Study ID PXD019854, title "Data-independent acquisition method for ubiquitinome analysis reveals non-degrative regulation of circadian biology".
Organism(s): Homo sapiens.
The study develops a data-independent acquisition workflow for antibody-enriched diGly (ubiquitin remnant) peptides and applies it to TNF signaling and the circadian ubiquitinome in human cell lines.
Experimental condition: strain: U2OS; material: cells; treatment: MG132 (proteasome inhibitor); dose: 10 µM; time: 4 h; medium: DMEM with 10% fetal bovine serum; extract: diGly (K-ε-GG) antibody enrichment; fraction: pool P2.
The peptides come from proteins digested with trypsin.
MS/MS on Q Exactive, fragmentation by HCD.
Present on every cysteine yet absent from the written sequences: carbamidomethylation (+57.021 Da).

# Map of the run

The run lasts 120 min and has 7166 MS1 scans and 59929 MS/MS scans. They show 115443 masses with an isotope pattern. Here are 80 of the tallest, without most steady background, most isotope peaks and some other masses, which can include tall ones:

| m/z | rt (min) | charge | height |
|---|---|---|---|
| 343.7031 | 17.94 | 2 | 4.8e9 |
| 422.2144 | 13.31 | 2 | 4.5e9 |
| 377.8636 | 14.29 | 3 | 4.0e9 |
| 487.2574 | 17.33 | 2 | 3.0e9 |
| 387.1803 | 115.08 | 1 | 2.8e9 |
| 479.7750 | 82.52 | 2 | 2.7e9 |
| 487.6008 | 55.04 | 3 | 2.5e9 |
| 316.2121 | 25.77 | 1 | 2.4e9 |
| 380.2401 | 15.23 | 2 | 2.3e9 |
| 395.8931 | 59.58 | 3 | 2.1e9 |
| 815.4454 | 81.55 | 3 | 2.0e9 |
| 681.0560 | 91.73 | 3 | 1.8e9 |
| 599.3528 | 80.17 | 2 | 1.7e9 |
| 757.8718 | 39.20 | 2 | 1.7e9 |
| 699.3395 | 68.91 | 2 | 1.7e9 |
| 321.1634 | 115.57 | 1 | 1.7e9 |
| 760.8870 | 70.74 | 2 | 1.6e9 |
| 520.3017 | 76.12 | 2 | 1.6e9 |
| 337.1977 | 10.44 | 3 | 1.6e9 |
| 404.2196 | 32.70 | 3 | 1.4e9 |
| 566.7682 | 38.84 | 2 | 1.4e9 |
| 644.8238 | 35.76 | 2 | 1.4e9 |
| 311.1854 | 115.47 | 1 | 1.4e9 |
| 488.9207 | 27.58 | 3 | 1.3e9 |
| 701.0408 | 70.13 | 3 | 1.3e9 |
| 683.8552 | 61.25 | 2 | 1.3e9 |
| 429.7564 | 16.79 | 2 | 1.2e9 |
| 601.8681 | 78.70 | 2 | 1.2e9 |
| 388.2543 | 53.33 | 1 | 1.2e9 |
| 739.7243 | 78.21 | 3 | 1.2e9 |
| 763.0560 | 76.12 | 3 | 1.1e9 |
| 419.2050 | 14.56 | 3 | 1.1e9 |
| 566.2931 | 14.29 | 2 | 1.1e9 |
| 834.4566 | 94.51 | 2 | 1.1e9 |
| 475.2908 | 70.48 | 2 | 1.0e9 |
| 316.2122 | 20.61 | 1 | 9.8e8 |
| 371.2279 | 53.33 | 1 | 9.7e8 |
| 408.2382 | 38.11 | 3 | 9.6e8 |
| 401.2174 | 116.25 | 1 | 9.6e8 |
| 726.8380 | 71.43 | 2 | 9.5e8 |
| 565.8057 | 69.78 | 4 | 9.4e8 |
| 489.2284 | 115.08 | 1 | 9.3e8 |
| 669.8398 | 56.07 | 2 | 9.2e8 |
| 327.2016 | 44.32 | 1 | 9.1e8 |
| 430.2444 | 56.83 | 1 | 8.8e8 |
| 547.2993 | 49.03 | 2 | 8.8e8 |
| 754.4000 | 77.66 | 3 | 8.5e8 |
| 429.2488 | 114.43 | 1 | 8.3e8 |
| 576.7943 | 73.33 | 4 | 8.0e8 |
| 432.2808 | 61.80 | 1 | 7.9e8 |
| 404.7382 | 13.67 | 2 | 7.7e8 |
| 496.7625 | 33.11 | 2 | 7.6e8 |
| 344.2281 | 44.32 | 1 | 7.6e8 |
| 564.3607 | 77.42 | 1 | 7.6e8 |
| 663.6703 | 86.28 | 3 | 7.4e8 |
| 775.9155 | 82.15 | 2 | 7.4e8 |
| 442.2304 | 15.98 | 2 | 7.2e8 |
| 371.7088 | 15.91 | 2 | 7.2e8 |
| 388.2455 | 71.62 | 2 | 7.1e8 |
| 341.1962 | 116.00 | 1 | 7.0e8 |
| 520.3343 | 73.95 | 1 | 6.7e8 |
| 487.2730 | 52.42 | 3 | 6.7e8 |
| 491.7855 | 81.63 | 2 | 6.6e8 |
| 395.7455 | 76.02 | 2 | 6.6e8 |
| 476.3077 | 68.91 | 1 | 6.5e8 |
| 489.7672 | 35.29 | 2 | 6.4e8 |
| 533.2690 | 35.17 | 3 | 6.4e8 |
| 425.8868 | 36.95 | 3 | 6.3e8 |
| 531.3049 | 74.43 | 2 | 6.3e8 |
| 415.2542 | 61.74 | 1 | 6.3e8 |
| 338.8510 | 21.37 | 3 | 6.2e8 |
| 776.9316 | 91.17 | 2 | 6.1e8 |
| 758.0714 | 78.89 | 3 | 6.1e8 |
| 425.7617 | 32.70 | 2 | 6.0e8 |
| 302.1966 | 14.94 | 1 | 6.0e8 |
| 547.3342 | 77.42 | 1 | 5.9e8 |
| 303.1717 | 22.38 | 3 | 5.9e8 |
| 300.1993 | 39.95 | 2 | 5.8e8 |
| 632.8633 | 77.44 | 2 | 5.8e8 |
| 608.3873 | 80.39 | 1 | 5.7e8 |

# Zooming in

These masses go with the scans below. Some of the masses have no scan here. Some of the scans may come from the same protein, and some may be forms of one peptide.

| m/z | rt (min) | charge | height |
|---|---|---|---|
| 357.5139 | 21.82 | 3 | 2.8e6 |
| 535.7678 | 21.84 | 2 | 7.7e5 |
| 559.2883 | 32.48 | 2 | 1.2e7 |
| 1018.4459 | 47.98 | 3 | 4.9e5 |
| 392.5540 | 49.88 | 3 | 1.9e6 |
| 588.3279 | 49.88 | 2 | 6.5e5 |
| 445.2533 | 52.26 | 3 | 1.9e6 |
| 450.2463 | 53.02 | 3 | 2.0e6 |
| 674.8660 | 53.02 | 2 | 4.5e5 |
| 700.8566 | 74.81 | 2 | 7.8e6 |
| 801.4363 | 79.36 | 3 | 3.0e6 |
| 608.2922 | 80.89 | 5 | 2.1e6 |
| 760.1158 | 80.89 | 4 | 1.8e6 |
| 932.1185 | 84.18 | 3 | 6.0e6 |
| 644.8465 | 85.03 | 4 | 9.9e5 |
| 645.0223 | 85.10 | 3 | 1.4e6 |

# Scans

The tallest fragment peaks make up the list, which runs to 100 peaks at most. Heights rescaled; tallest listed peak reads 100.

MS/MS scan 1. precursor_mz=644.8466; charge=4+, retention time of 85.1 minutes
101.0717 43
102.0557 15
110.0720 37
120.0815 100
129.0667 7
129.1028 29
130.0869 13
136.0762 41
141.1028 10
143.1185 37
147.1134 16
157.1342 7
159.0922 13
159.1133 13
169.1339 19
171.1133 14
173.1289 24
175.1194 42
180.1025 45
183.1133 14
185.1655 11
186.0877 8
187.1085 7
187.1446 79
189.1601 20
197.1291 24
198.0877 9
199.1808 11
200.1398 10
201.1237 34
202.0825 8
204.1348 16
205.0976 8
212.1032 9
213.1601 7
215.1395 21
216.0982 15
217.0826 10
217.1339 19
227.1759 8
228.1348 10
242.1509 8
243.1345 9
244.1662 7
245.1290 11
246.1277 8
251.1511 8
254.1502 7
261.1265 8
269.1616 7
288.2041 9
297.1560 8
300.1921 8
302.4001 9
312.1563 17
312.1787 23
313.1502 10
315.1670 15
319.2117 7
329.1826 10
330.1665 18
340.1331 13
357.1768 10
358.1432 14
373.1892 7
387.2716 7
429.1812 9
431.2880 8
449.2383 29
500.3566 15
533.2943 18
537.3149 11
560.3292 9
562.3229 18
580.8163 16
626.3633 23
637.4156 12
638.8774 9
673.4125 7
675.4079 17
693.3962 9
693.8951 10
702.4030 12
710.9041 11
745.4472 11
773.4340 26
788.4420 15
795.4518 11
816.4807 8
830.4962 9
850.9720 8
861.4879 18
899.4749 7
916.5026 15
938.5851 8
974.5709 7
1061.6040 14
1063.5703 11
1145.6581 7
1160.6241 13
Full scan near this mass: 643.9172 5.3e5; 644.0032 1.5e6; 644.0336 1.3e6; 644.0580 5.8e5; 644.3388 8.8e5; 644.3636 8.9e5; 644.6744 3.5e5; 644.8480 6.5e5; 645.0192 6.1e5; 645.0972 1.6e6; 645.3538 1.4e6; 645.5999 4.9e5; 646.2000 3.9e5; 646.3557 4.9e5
What each peak is: 175.1194 -> y1 +R; 312.1787 -> y2 +H; 449.2383 -> y3 +H; 562.3229 -> y4 +I; 675.4079 -> y5 +L; 861.4879 -> y6 +W; 974.5709 -> y7 +L; 1061.6040 -> y8 +S; 702.4030 -> y11++ +QTL; 795.4518 -> y13++ +SV; 201.1237 -> b2 +LS; 330.1665 -> b3 +E; 693.3962 -> y11-H2O++; 850.9720 -> y14-NH3++; 183.1133 -> b2-H2O; 312.1563 -> b3-H2O; 173.1289 -> a2; 297.1560 -> int(LSN-H2O); 315.1670 -> int(LSN); 329.1826 -> int(VQT); 101.0717 -> imm Q; 102.0557 -> imm E; 110.0720 -> imm H; 159.0922 -> imm W; 693.8951 -> y11-H2O++ iso1
Peptide call: LSELSNSQQSVQTLSLWLIHHR - 99%
Source protein: Regulation of nuclear pre-mRNA domain-containing protein 1B (RPRD1B, Q9NQG5) (or a close relative)

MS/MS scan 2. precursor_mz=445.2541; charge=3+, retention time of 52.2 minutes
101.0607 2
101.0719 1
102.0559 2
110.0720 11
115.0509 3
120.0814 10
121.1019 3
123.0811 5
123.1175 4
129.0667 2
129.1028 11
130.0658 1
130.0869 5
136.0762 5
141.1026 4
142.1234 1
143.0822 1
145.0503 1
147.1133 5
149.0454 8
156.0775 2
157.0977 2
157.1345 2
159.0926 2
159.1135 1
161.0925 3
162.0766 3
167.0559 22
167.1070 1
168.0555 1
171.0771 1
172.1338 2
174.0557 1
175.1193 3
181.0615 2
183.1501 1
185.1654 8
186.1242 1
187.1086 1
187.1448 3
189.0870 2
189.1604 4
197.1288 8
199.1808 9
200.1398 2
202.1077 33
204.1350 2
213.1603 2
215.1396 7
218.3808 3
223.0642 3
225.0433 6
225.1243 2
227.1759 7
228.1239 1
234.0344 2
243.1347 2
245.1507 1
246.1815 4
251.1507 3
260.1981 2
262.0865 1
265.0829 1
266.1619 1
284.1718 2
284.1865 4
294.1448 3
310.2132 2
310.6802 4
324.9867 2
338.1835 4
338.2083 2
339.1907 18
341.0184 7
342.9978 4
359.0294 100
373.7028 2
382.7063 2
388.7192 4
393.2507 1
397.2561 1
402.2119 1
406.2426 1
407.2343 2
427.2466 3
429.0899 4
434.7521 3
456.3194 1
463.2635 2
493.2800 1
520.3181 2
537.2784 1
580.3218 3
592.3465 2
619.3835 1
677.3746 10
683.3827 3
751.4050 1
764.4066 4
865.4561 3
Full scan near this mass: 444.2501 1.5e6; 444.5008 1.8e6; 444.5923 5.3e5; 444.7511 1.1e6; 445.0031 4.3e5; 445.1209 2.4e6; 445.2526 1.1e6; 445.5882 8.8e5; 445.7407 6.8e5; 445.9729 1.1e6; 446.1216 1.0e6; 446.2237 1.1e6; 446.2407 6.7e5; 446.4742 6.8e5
What each peak is: 175.1193 -> y1 +R; 338.1835 -> y2 +Y; 580.3218 -> y3 +K[GG]; 677.3746 -> y4 +P; 339.1907 -> y4++; 764.4066 -> y5 +S; 382.7063 -> y5++; 865.4561 -> y6 +T; 243.1347 -> b2 +EL; 373.7028 -> y5-H2O++; 225.1243 -> b2-H2O; 338.2083 -> b3-H2O; 102.0559 -> a1; 215.1396 -> a2; 136.0762 -> imm Y
Peptide call: ELLLTSPK[GG]YR - 90%
Source protein: Protein artemis (DCLRE1C, Q96SD1)

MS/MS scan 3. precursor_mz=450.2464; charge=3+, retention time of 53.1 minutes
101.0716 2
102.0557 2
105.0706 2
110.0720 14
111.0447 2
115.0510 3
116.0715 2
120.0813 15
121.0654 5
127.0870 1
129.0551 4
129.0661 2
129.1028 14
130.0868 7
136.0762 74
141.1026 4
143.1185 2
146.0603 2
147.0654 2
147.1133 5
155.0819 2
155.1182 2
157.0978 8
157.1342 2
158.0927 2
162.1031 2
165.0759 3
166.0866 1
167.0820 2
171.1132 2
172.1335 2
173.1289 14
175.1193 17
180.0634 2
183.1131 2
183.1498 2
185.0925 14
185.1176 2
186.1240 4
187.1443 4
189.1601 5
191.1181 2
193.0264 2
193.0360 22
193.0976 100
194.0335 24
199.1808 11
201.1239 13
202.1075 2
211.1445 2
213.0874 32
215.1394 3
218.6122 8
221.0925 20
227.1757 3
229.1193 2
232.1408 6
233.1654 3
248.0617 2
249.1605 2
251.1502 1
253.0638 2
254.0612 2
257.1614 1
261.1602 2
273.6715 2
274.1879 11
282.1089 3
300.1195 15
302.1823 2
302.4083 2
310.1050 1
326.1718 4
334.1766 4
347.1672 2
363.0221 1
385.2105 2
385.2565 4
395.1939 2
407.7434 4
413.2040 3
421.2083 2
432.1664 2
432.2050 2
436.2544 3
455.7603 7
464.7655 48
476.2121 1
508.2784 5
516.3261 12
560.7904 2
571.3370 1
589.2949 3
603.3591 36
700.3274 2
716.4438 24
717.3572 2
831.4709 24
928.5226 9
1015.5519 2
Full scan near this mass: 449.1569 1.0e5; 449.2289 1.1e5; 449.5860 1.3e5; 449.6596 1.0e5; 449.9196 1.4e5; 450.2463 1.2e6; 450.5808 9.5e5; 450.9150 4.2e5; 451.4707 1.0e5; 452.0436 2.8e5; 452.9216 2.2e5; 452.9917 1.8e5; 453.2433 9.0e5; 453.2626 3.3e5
What each peak is: 175.1193 -> y1 +R; 274.1879 -> y2 +V; 516.3261 -> y3 +K[GG]; 603.3591 -> y4 +S; 302.1823 -> y4++; 716.4438 -> y5 +L; 831.4709 -> y6 +D; 928.5226 -> y7 +P; 464.7655 -> y7++; 1015.5519 -> y8 +S; 508.2784 -> y8++; 221.0925 -> b2 +GY; 334.1766 -> b3 +L; 421.2083 -> b4 +S; 158.0927 -> y1-NH3; 257.1614 -> y2-NH3; 455.7603 -> y7-H2O++; 193.0976 -> a2; 157.0978 -> int(SP-CO); 167.0820 -> int(SP-H2O); 173.1289 -> int(LS-CO); 183.1131 -> int(LS-H2O); 185.0925 -> int(SP); 201.1239 -> int(LS); 213.0874 -> int(PD); 229.1193 -> int(DL); 282.1089 -> int(SPD-H2O); 300.1195 -> int(SPD); 326.1718 -> int(PDL); 413.2040 -> int(LSPD); 136.0762 -> imm Y
Peptide call: GYLSPDLSK[GG]VR - 99%
Source protein: Serine/threonine-protein kinase B-raf (BRAF, P15056)

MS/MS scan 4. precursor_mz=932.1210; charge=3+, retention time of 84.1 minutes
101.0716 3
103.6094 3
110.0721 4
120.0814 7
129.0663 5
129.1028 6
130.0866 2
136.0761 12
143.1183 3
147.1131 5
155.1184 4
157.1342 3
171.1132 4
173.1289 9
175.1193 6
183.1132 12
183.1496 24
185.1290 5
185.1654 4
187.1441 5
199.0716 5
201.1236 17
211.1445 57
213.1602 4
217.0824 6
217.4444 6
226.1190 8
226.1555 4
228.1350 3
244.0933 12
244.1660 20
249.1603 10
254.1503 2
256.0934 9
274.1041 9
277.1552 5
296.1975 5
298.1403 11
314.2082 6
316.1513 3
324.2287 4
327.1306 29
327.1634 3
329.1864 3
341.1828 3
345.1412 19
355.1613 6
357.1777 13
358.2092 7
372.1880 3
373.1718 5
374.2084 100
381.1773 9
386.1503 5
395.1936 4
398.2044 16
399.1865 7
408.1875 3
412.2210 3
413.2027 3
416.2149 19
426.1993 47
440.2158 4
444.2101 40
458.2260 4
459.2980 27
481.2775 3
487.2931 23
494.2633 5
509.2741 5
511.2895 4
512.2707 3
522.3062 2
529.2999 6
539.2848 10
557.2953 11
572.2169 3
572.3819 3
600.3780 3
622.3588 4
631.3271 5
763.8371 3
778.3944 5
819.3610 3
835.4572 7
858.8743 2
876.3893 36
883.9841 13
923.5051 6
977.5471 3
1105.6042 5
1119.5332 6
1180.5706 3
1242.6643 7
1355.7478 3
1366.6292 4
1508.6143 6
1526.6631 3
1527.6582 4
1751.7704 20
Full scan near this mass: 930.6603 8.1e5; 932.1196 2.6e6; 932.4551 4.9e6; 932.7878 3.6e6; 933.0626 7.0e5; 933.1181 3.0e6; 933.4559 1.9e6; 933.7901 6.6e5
What each peak is: 147.1131 -> y1 +K; 244.1660 -> y2 +P; 358.2092 -> y3 +N; 631.3271 -> y5 +CL; 778.3944 -> y6 +F; 1180.5706 -> y8 +CK[GG]; 1366.6292 -> y10 +GE; 1526.6631 -> y11 +C; 763.8371 -> y11++; 1751.7704 -> y13 +PQ; 876.3893 -> y13++; 1119.5332 -> y17++; 129.0663 -> b2 +AG; 244.0933 -> b3 +D; 345.1412 -> b4 +T; 444.2101 -> b5 +V; 557.2953 -> b6 +I; 129.1028 -> y1-H2O; 130.0866 -> y1-NH3; 226.1555 -> y2-H2O; 341.1828 -> y3-NH3; 327.1306 -> b4-H2O; 426.1993 -> b5-H2O; 539.2848 -> b6-H2O; 101.0716 -> a2; 416.2149 -> a5; 529.2999 -> a6; 256.0934 -> int(GDT-H2O); 274.1041 -> int(GDT); 296.1975 -> int(TVI-H2O); 298.1403 -> int(DTV-H2O); 314.2082 -> int(TVI); 316.1513 -> int(DTV); 324.2287 -> int(IPL); 373.1718 -> int(GDTV); 374.2084 -> int(PLY); 386.1503 -> int(PQC); 487.2931 -> int(IPLY); 572.2169 -> int(PQCGE); 120.0814 -> imm F; 136.0761 -> imm Y; 1527.6582 -> y11 iso1
Peptide call: AGDTVIPLYIPQCGECK[GG]FCLNPK - 99%
Source protein: Alcohol dehydrogenase class-3 (ADH5, P11766)

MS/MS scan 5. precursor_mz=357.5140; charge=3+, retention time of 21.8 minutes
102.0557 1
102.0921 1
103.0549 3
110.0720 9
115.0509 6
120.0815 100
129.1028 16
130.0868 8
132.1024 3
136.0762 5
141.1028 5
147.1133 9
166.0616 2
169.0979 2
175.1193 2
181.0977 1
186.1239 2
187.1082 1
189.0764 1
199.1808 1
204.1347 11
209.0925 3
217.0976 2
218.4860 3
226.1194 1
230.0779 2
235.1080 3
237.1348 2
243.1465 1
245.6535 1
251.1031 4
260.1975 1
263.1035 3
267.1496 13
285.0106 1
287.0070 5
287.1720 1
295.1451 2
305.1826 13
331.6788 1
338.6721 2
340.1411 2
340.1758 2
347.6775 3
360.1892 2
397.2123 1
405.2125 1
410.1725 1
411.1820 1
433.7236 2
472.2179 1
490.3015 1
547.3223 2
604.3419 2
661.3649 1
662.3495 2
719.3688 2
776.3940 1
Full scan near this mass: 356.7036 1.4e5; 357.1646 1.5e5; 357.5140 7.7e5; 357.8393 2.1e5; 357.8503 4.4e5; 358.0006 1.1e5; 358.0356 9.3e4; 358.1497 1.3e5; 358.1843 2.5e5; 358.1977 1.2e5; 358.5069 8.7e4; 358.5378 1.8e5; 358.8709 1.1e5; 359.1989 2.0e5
What each peak is: 147.1133 -> y1 +K; 204.1347 -> y2 +G; 305.1826 -> y3 +T; 547.3223 -> y4 +K[GG]; 661.3649 -> y5 +N; 776.3940 -> y6 +D; 295.1451 -> b2 +FF; 410.1725 -> b3 +D; 129.1028 -> y1-H2O; 130.0868 -> y1-NH3; 186.1239 -> y2-H2O; 187.1082 -> y2-NH3; 287.1720 -> y3-H2O; 267.1496 -> a2; 230.0779 -> int(DN); 235.1080 -> int(FD-CO); 263.1035 -> int(FD); 472.2179 -> int(DNK[GG]); 120.0815 -> imm F
Peptide call: FFDNK[GG]TGK - 99%
Source protein: Striatin-3 (STRN3, Q13033)

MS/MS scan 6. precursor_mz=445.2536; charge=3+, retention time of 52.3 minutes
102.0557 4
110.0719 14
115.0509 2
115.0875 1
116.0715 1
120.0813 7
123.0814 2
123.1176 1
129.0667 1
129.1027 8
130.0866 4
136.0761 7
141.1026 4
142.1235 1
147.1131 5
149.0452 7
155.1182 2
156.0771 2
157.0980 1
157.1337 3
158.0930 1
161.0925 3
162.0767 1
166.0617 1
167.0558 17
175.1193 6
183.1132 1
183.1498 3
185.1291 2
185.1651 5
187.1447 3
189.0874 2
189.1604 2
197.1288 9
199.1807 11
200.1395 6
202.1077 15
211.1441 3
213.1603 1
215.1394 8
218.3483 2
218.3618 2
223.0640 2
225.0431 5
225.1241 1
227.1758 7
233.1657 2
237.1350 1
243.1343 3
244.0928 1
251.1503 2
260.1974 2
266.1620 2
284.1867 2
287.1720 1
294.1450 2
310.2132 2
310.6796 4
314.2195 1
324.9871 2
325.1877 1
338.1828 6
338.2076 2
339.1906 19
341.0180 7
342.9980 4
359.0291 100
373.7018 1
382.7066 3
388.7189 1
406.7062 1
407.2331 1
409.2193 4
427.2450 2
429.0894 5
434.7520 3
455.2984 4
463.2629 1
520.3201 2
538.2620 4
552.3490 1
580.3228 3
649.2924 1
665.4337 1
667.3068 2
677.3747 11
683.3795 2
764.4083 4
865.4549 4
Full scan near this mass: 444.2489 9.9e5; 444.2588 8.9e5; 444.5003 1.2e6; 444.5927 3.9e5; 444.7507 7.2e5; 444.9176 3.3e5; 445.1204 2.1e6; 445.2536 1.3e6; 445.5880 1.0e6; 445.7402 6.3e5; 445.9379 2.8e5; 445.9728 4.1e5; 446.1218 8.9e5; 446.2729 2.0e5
The same precursor as scan 2 and at about the same time. Shared peaks include scan 2's y1, y2, y3, y4, y4++, y5, y5++ and y6.
What each peak is: 175.1193 -> y1 +R; 338.1828 -> y2 +Y; 580.3228 -> y3 +K[GG]; 677.3747 -> y4 +P; 339.1906 -> y4++; 764.4083 -> y5 +S; 382.7066 -> y5++; 865.4549 -> y6 +T; 243.1343 -> b2 +EL; 158.0930 -> y1-NH3; 373.7018 -> y5-H2O++; 225.1241 -> b2-H2O; 338.2076 -> b3-H2O; 102.0557 -> a1; 215.1394 -> a2; 136.0761 -> imm Y
Peptide call: ELLLTSPK[GG]YR - 99%
Source protein: Protein artemis (DCLRE1C, Q96SD1)

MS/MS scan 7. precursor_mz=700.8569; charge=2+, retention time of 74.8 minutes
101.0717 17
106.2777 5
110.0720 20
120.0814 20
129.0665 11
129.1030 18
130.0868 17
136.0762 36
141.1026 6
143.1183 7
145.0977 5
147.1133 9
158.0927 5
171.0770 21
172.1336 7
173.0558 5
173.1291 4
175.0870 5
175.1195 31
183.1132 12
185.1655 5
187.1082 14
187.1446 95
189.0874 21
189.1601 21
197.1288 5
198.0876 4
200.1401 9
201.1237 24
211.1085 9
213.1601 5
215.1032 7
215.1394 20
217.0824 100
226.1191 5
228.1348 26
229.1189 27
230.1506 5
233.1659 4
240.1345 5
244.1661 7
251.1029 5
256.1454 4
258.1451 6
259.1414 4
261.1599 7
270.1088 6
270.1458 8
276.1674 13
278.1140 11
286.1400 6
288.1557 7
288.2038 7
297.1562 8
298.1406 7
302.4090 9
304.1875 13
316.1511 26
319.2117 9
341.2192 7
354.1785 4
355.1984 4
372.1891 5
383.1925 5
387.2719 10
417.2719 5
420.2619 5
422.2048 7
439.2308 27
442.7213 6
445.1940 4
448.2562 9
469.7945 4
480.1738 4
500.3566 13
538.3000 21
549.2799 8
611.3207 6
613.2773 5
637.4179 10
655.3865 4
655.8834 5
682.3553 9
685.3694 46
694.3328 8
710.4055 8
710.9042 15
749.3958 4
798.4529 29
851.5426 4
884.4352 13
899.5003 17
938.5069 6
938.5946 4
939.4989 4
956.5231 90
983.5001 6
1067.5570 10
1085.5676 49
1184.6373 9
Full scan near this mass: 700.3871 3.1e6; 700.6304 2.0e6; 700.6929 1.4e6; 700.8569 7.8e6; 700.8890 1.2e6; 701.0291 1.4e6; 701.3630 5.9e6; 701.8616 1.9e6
What each peak is: 175.1195 -> y1 +R; 276.1674 -> y2 +T; 439.2308 -> y3 +Y; 538.3000 -> y4 +V; 685.3694 -> y5 +F; 798.4529 -> y6 +L; 899.5003 -> y7 +T; 956.5231 -> y8 +G; 1085.5676 -> y9 +E; 1184.6373 -> y10 +V; 217.0824 -> b2 +TD; 316.1511 -> b3 +V; 445.1940 -> b4 +E; 158.0927 -> y1-NH3; 259.1414 -> y2-NH3; 422.2048 -> y3-NH3; 938.5069 -> y8-H2O; 939.4989 -> y8-NH3; 1067.5570 -> y9-H2O; 298.1406 -> b3-H2O; 189.0874 -> a2; 288.1557 -> a3; 187.1082 -> int(DV-CO); 187.1446 -> int(TL-CO); 197.1288 -> int(TL-H2O); 201.1237 -> int(VE-CO); 211.1085 -> int(VE-H2O); 215.1032 -> int(DV); 215.1394 -> int(TL); 229.1189 -> int(VE); 233.1659 -> int(LF-CO); 261.1599 -> int(LF); 286.1400 -> int(VEG); 120.0814 -> imm F; 136.0762 -> imm Y
Peptide call: TDVEGTLFVYTR - 99%
Source protein: mRNA-decapping enzyme 1B (DCP1B, Q8IZD4)

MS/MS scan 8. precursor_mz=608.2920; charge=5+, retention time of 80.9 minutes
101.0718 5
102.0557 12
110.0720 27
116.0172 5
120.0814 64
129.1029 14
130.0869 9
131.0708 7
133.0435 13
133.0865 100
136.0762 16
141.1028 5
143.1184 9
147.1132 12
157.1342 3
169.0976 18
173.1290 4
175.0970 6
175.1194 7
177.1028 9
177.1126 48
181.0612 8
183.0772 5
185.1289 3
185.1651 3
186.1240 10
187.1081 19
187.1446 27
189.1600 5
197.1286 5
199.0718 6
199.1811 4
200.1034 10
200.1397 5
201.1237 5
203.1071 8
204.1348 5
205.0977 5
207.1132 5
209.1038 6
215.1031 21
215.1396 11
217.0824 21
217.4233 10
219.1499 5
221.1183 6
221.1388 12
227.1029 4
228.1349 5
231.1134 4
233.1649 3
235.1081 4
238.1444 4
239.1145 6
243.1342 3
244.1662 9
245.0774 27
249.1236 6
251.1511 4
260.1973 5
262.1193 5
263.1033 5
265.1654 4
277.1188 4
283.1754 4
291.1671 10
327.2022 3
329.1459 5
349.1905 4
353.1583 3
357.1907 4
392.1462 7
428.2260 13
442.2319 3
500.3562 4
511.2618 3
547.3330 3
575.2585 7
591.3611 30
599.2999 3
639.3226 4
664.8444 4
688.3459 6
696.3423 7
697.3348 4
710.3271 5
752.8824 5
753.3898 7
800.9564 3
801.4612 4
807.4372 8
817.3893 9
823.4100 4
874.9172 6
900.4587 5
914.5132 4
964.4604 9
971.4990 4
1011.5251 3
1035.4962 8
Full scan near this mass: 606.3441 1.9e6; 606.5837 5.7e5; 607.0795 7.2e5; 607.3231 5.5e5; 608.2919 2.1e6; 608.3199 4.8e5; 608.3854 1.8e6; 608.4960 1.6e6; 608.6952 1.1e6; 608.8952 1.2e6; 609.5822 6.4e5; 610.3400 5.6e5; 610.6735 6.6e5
What each peak is: 147.1132 -> y1 +K; 204.1348 -> y2 +G; 291.1671 -> y3 +S; 428.2260 -> y4 +H; 575.2585 -> y5 +M[Oxidation]; 688.3459 -> y6 +L; 817.3893 -> y7 +E; 964.4604 -> y8 +F; 1035.4962 -> y9 +A; 639.3226 -> y10++ +K[GG]; 696.3423 -> y11++ +N; 752.8824 -> y12++ +I; 874.9172 -> y14++ +DE; 215.1031 -> b2 +VD; 129.1029 -> y1-H2O; 130.0869 -> y1-NH3; 186.1240 -> y2-H2O; 511.2618 -> y5-CH4SO; 753.3898 -> y7-CH4SO; 900.4587 -> y8-CH4SO; 971.4990 -> y9-CH4SO; 187.1081 -> a2; 353.1583 -> int(THN); 392.1462 -> int(DEF); 102.0557 -> imm E; 110.0720 -> imm H; 120.0814 -> imm F
Peptide call: VDEFVTHNLSFDEINK[GG]AFELM[Oxidation]HSGK - 99%
Source protein: Alcohol dehydrogenase class-3 (ADH5, P11766)

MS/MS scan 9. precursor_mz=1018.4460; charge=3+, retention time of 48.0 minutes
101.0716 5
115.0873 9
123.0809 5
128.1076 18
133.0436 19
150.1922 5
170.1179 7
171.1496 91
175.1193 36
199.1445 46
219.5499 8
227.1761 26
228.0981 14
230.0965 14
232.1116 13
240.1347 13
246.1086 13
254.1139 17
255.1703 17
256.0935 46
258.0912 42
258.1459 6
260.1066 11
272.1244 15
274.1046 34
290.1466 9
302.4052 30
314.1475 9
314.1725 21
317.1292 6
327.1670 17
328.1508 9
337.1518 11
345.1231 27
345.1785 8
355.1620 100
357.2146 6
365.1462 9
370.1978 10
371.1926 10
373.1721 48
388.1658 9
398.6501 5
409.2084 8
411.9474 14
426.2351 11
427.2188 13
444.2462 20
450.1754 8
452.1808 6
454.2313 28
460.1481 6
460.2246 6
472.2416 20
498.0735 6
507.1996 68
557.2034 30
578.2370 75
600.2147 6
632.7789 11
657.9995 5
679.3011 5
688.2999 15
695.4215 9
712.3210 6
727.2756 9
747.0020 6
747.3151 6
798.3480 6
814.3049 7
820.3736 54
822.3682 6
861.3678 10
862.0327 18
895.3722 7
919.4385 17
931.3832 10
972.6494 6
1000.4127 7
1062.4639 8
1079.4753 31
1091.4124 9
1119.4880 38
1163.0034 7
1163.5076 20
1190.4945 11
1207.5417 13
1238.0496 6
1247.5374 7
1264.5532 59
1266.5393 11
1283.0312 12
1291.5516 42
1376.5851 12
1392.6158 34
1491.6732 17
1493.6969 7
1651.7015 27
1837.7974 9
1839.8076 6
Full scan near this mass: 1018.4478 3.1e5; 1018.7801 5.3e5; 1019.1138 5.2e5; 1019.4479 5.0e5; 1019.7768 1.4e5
What each peak is: 175.1193 -> y1 +R; 290.1466 -> y2 +D; 450.1754 -> y3 +C; 507.1996 -> y4 +G; 578.2370 -> y5 +A; 820.3736 -> y6 +K[GG]; 919.4385 -> y7 +V; 460.2246 -> y7++; 1079.4753 -> y8 +C; 1207.5417 -> y9 +Q; 1264.5532 -> y10 +G; 632.7789 -> y10++; 1392.6158 -> y11 +Q; 1491.6732 -> y12 +V; 1651.7015 -> y13 +C; 1837.7974 -> y15 +SV; 1119.4880 -> y19++; 1163.0034 -> y20++ +S; 1291.5516 -> y22++ +PC; 199.1445 -> b2 +VV; 314.1725 -> b3 +D; 371.1926 -> b4 +G; 472.2416 -> b5 +T; 1190.4945 -> y9-NH3; 1247.5374 -> y10-NH3; 688.2999 -> y11-NH3++; 1283.0312 -> y22-NH3++; 454.2313 -> b5-H2O; 798.3480 -> b8-H2O; 171.1496 -> a2; 444.2462 -> a5; 230.0965 -> int(PC-CO); 232.1116 -> int(VC-CO); 256.0935 -> int(DGT-H2O); 258.0912 -> int(PC); 260.1066 -> int(VC); 272.1244 -> int(VDG); 274.1046 -> int(DGT); 314.1475 -> int(QGQ); 345.1231 -> int(PCS); 373.1721 -> int(VDGT); 388.1658 -> int(CVQ); 460.1481 -> int(CSPD); 557.2034 -> int(PCSPD); 101.0716 -> imm Q; 133.0436 -> imm C(cam)
Peptide call: VVDGTPCSPDSTSVCVQGQCVK[GG]AGCDR - 99%
Source protein: A disintegrin and metalloproteinase with thrombospondin motifs 1 (ADAMTS1, Q9UHI8)

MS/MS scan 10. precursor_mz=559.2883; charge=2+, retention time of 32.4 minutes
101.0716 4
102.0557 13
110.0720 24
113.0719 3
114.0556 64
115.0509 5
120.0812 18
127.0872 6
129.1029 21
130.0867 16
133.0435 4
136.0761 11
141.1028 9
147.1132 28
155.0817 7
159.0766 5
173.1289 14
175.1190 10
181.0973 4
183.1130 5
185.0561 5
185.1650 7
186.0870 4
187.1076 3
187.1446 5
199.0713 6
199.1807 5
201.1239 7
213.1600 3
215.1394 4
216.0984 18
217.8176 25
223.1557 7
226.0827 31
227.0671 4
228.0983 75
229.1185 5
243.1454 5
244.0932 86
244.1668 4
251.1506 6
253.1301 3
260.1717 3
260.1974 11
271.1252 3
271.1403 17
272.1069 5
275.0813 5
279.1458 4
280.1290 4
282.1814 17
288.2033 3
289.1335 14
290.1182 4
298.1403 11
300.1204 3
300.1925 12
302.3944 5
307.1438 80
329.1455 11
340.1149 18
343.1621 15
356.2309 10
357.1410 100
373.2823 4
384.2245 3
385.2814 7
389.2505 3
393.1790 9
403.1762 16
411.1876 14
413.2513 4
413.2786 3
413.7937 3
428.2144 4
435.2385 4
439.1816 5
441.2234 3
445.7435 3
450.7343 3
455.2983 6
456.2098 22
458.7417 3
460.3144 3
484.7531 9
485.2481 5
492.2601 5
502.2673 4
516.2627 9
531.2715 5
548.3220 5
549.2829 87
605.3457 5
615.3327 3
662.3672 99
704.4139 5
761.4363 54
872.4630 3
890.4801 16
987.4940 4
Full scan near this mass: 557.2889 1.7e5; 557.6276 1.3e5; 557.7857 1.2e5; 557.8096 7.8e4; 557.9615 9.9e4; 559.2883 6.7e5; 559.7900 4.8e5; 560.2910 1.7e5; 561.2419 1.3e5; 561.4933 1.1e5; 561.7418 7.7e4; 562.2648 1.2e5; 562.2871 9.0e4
What each peak is: 147.1132 -> y1 +K; 307.1438 -> y2 +C; 549.2829 -> y3 +K[GG]; 662.3672 -> y4 +I; 761.4363 -> y5 +V; 890.4801 -> y6 +E; 445.7435 -> y6++; 114.0556 -> b1 +[Acetyl]-A; 228.0983 -> b2 +N; 357.1410 -> b3 +E; 456.2098 -> b4 +V; 129.1029 -> y1-H2O; 130.0867 -> y1-NH3; 289.1335 -> y2-H2O; 290.1182 -> y2-NH3; 531.2715 -> y3-H2O; 872.4630 -> y6-H2O; 987.4940 -> y7-NH3; 340.1149 -> b3-NH3; 439.1816 -> b4-NH3; 329.1455 -> a3; 428.2144 -> a4; 185.1650 -> int(VI-CO); 201.1239 -> int(EV-CO); 213.1600 -> int(VI); 216.0984 -> int(NE-CO); 226.0827 -> int(NE-H2O); 229.1185 -> int(EV); 244.0932 -> int(NE); 343.1621 -> int(NEV); 356.2309 -> int(IK[GG]); 403.1762 -> int(K[GG]C); 455.2983 -> int(VIK[GG]); 516.2627 -> int(IK[GG]C); 615.3327 -> int(VIK[GG]C); 102.0557 -> imm E; 133.0435 -> imm C(cam)
Peptide call: [Acetyl]-ANEVIK[GG]CK - 99%
Source protein: Alcohol dehydrogenase class-3 (ADH5, P11766)

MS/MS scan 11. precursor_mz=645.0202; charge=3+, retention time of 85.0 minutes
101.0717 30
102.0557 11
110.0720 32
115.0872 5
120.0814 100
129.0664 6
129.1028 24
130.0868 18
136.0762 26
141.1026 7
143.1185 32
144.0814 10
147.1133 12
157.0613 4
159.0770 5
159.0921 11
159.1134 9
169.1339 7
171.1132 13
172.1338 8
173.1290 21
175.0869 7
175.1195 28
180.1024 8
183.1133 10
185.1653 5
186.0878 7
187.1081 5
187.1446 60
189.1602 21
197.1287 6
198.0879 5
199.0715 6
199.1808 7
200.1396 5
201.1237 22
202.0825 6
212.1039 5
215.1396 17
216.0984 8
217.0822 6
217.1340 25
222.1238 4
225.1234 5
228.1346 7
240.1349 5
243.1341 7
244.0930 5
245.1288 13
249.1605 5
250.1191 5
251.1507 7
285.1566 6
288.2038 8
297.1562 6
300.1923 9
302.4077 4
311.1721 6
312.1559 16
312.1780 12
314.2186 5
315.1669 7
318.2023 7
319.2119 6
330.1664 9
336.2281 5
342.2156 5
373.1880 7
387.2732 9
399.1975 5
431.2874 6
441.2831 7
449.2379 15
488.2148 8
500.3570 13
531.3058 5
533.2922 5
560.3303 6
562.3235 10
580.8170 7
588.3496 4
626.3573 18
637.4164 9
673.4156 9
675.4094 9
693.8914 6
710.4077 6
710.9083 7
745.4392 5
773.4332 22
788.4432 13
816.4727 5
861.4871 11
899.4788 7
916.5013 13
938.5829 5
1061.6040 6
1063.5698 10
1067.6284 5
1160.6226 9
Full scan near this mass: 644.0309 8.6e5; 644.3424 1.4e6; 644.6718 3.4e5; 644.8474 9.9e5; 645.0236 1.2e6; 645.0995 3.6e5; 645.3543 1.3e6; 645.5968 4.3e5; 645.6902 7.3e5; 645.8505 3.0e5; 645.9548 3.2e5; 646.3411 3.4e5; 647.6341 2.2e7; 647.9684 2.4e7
Against scan 1, the neutral mass is about 643.32 Da lighter. The peaks in common include scan 1's y1, y2, y3, y4, y5, y6 and y8.
What each peak is: 175.1195 -> y1 +R; 312.1780 -> y2 +H; 449.2379 -> y3 +H; 225.1234 -> y3++; 562.3235 -> y4 +I; 675.4094 -> y5 +L; 861.4871 -> y6 +W; 1061.6040 -> y8 +SL; 531.3058 -> y8++; 216.0984 -> b2 +SQ; 693.8914 -> y11-NH3++; 198.0879 -> b2-H2O; 199.0715 -> b2-NH3; 101.0717 -> imm Q; 110.0720 -> imm H; 159.0921 -> imm W
Peptide call: SQQSVQTLSLWLIHHR - 98%
Source protein: Regulation of nuclear pre-mRNA domain-containing protein 1B (RPRD1B, Q9NQG5) (or a close relative)

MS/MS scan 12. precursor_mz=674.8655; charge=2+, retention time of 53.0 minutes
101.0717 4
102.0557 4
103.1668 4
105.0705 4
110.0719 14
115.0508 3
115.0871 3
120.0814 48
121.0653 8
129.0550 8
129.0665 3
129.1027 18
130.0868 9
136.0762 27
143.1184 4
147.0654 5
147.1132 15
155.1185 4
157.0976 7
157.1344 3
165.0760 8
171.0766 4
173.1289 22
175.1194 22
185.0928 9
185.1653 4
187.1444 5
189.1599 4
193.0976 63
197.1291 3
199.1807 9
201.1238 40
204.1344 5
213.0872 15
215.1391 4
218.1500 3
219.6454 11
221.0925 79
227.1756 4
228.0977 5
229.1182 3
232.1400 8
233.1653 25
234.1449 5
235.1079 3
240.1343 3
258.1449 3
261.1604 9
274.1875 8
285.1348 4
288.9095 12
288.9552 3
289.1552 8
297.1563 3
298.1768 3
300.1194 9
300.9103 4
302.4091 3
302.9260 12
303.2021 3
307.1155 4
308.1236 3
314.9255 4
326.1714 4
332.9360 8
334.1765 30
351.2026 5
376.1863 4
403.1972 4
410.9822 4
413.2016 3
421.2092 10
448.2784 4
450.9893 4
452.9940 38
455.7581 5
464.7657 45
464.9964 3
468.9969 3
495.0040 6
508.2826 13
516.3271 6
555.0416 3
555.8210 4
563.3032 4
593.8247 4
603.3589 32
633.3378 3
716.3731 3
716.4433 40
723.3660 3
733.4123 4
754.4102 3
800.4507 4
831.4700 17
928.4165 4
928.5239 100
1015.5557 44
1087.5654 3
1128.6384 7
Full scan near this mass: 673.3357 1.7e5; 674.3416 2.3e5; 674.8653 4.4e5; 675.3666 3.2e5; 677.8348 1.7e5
Same neutral mass as scan 3, in a different charge state and at about the same time. Recurring here: that scan's y3, y4, y5, y6, y7, y7++, y8 and y8++.
What each peak is: 175.1194 -> y1 +R; 274.1875 -> y2 +V; 516.3271 -> y3 +K[GG]; 603.3589 -> y4 +S; 716.4433 -> y5 +L; 831.4700 -> y6 +D; 928.5239 -> y7 +P; 464.7657 -> y7++; 1015.5557 -> y8 +S; 508.2826 -> y8++; 1128.6384 -> y9 +L; 221.0925 -> b2 +GY; 334.1765 -> b3 +L; 421.2092 -> b4 +S; 455.7581 -> y7-H2O++; 555.8210 -> y9-H2O++; 403.1972 -> b4-H2O; 193.0976 -> a2; 157.0976 -> int(SP-CO); 173.1289 -> int(LS-CO); 185.0928 -> int(SP); 201.1238 -> int(LS); 213.0872 -> int(PD); 229.1182 -> int(DL); 298.1768 -> int(LSP); 300.1194 -> int(SPD); 326.1714 -> int(PDL); 413.2016 -> int(LSPD); 754.4102 -> int(PDLSK[GG]V); 136.0762 -> imm Y
Peptide call: GYLSPDLSK[GG]VR - 99%
Source protein: Serine/threonine-protein kinase B-raf (BRAF, P15056)

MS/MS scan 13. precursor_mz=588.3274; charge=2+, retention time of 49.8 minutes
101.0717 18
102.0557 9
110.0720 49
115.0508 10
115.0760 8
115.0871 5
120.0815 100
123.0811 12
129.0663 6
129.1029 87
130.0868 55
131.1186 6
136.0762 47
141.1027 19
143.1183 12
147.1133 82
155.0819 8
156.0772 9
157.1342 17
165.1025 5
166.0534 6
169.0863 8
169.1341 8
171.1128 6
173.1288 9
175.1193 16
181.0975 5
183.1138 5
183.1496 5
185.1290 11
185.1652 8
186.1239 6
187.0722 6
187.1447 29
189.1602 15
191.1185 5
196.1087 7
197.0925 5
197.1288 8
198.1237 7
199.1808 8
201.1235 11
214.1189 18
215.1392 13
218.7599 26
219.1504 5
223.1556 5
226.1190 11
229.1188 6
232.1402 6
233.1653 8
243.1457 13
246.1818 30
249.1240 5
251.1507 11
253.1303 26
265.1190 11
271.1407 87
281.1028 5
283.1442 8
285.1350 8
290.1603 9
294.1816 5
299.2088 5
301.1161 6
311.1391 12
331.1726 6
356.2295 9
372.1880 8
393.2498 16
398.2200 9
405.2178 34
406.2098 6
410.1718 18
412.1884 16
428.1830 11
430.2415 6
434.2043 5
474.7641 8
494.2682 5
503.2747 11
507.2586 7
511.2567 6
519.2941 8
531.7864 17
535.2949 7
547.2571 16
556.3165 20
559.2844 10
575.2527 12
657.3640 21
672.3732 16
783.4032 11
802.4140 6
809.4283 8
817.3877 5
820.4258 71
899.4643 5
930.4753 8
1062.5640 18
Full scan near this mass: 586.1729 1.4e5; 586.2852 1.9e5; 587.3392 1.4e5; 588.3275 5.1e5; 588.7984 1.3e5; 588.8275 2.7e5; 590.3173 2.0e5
What each peak is: 147.1133 -> y1 +K; 246.1818 -> y2 +V; 393.2498 -> y3 +F; 556.3165 -> y4 +Y; 657.3640 -> y5 +T; 820.4258 -> y6 +Y; 1062.5640 -> y7 +K[GG]; 531.7864 -> y7++; 356.2295 -> b2 +IK[GG]; 519.2941 -> b3 +Y; 783.4032 -> b5 +TY; 930.4753 -> b6 +F; 129.1029 -> y1-H2O; 130.0868 -> y1-NH3; 802.4140 -> y6-H2O; 410.1718 -> int(YTY-H2O); 412.1884 -> int(TYF); 428.1830 -> int(YTY); 507.2586 -> int(K[GG]YT); 511.2567 -> int(TYFV); 575.2527 -> int(YTYF); 120.0815 -> imm F; 136.0762 -> imm Y
Peptide call: IK[GG]YTYFVK - 99%
Source protein: A disintegrin and metalloproteinase with thrombospondin motifs 1 (ADAMTS1, Q9UHI8)

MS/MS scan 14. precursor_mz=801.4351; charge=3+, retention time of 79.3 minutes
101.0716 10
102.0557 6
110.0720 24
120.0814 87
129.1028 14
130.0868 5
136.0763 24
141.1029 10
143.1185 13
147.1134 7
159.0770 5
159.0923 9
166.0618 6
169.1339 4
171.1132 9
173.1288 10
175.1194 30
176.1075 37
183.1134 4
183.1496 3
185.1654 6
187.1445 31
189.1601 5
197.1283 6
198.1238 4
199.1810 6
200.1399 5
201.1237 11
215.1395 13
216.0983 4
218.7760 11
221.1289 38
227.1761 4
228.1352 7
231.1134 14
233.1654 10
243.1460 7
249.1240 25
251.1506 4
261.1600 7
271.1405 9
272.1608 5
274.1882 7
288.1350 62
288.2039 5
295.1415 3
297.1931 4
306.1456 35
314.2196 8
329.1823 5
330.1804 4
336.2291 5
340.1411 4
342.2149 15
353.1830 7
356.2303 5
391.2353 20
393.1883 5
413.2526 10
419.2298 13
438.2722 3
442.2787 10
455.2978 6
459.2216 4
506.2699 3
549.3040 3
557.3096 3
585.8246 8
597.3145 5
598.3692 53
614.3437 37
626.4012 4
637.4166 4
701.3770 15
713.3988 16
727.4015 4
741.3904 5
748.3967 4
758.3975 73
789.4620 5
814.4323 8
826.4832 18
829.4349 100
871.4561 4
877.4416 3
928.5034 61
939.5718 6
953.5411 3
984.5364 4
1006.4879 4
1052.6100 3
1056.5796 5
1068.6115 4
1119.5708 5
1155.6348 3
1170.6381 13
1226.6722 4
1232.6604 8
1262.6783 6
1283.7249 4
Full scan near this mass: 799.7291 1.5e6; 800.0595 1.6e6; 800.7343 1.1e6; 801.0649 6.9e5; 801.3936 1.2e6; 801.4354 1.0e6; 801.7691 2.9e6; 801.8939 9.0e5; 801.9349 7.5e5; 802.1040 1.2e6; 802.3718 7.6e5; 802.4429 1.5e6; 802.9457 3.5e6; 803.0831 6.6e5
What each peak is: no ion series assigned
Peptide call: no confident match

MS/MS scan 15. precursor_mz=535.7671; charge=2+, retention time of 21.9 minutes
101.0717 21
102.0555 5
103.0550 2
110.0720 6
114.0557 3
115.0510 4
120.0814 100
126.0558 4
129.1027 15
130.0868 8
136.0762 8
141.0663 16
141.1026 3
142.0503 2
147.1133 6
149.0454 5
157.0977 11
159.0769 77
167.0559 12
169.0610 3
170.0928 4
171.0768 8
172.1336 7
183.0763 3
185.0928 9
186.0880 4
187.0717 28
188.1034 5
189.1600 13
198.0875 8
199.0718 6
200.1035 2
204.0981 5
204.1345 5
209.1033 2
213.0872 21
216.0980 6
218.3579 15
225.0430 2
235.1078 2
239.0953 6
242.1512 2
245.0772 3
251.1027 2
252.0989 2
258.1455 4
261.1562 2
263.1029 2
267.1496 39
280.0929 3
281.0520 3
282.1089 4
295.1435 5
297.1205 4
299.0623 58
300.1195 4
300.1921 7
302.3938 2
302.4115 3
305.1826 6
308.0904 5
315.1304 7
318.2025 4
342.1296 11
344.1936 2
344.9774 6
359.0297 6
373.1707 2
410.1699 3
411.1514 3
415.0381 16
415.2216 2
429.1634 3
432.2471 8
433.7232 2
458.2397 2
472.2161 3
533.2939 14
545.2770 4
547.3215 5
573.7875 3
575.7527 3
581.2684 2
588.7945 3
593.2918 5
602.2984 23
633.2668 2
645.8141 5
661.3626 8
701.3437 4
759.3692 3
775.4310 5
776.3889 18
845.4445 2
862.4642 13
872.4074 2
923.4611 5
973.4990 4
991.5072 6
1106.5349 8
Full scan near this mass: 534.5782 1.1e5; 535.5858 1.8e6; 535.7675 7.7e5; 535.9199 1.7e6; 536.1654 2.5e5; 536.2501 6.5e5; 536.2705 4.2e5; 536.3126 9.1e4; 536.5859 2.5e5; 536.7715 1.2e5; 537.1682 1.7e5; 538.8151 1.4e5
Same neutral mass as scan 5, in a different charge state and at about the same time. The peaks in common include scan 5's b2, b3, y1, y2, y3, y4, y5 and y6.
What each peak is: 147.1133 -> y1 +K; 204.1345 -> y2 +G; 305.1826 -> y3 +T; 547.3215 -> y4 +K[GG]; 661.3626 -> y5 +N; 776.3889 -> y6 +D; 923.4611 -> y7 +F; 295.1435 -> b2 +FF; 410.1699 -> b3 +D; 129.1027 -> y1-H2O; 130.0868 -> y1-NH3; 759.3692 -> y6-NH3; 267.1496 -> a2; 458.2397 -> int(NK[GG]T); 472.2161 -> int(DNK[GG]); 120.0814 -> imm F
Peptide call: FFDNK[GG]TGK - 99%
Source protein: Striatin-3 (STRN3, Q13033)

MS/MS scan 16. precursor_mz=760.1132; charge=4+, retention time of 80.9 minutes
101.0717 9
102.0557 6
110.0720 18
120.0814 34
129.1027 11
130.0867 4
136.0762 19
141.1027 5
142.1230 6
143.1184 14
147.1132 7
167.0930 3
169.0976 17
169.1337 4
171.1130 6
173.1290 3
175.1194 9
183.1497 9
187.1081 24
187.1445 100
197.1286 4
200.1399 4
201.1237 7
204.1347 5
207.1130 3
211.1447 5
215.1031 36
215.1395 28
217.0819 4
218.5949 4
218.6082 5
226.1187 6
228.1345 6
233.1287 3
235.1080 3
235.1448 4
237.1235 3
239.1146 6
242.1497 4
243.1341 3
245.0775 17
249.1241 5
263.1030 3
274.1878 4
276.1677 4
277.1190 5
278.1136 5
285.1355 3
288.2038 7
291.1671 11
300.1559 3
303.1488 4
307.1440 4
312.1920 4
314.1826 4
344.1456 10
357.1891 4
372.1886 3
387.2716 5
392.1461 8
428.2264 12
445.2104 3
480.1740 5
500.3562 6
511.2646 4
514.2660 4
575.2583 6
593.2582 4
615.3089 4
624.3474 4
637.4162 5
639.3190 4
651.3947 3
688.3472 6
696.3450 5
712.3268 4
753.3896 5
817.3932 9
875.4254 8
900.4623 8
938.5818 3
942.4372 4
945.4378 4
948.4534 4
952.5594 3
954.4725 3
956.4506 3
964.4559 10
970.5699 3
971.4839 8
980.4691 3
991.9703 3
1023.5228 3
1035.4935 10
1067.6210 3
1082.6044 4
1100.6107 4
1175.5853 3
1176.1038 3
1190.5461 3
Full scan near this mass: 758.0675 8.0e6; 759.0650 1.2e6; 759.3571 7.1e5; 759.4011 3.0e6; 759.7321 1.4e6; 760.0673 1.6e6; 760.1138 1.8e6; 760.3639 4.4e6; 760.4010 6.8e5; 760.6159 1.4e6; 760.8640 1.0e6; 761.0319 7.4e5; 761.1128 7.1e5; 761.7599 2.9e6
The same neutral mass as scan 8, in a different charge state and at about the same time. Shared peaks include that scan's y4, y5, y6, y7, y8, y9, y10++ and y11++.
What each peak is: 147.1132 -> y1 +K; 204.1347 -> y2 +G; 291.1671 -> y3 +S; 428.2264 -> y4 +H; 575.2583 -> y5 +M[Oxidation]; 688.3472 -> y6 +L; 817.3932 -> y7 +E; 964.4559 -> y8 +F; 1035.4935 -> y9 +A; 639.3190 -> y10++ +K[GG]; 696.3450 -> y11++ +N; 948.4534 -> y15++; 991.9703 -> y16++ +S; 215.1031 -> b2 +VD; 344.1456 -> b3 +E; 942.4372 -> b8; 945.4378 -> b23+++; 129.1027 -> y1-H2O; 130.0867 -> y1-NH3; 511.2646 -> y5-CH4SO; 624.3474 -> y6-CH4SO; 753.3896 -> y7-CH4SO; 900.4623 -> y8-CH4SO; 187.1081 -> a2; 392.1461 -> int(DEF); 102.0557 -> imm E; 110.0720 -> imm H; 120.0814 -> imm F
Peptide call: VDEFVTHNLSFDEINK[GG]AFELM[Oxidation]HSGK - 99%
Source protein: Alcohol dehydrogenase class-3 (ADH5, P11766)

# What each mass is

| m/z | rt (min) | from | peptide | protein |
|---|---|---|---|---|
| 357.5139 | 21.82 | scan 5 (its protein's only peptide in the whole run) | FFDNK[GG]TGK | STRN3 (rests on one peptide) |
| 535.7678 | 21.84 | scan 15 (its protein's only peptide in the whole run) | FFDNK[GG]TGK | STRN3 (rests on one peptide) |
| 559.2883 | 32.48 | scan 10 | [Acetyl]-ANEVIK[GG]CK | ADH5 |
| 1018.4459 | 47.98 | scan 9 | VVDGTPCSPDSTSVCVQGQCVK[GG]AGCDR | ADAMTS1 |
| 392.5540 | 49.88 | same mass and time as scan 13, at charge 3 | IK[GG]YTYFVK | ADAMTS1 |
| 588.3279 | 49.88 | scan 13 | IK[GG]YTYFVK | ADAMTS1 |
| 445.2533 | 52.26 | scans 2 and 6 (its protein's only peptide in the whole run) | ELLLTSPK[GG]YR | DCLRE1C (rests on one peptide) |
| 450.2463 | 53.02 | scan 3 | GYLSPDLSK[GG]VR | BRAF |
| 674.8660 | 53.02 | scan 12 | GYLSPDLSK[GG]VR | BRAF |
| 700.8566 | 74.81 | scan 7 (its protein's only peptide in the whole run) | TDVEGTLFVYTR | DCP1B (rests on one peptide) |
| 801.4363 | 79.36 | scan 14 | no label | - |
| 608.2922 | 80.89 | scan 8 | VDEFVTHNLSFDEINK[GG]AFELM[Oxidation]HSGK | ADH5 |
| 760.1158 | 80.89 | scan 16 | VDEFVTHNLSFDEINK[GG]AFELM[Oxidation]HSGK | ADH5 |
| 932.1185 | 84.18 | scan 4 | AGDTVIPLYIPQCGECK[GG]FCLNPK | ADH5 |
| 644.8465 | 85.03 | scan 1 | LSELSNSQQSVQTLSLWLIHHR | RPRD1B (or a close relative) |
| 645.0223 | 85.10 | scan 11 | SQQSVQTLSLWLIHHR | RPRD1B (or a close relative) |

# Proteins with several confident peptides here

- Scans 1 and 11: 2 peptides of Regulation of nuclear pre-mRNA domain-containing protein 1B (RPRD1B, Q9NQG5). These scans cover residues 13-34 of its 326 residues. Each could also come from a close relative.
- Scans 4, 8, 10 and 16: 3 peptides of Alcohol dehydrogenase class-3 (ADH5, P11766). These scans cover residues 2-9, 85-107 and 342-366 of its 374 residues.
- Scans 9 and 13: 2 peptides of A disintegrin and metalloproteinase with thrombospondin motifs 1 (ADAMTS1, Q9UHI8). These scans cover residues 677-703 and 836-843 of its 967 residues.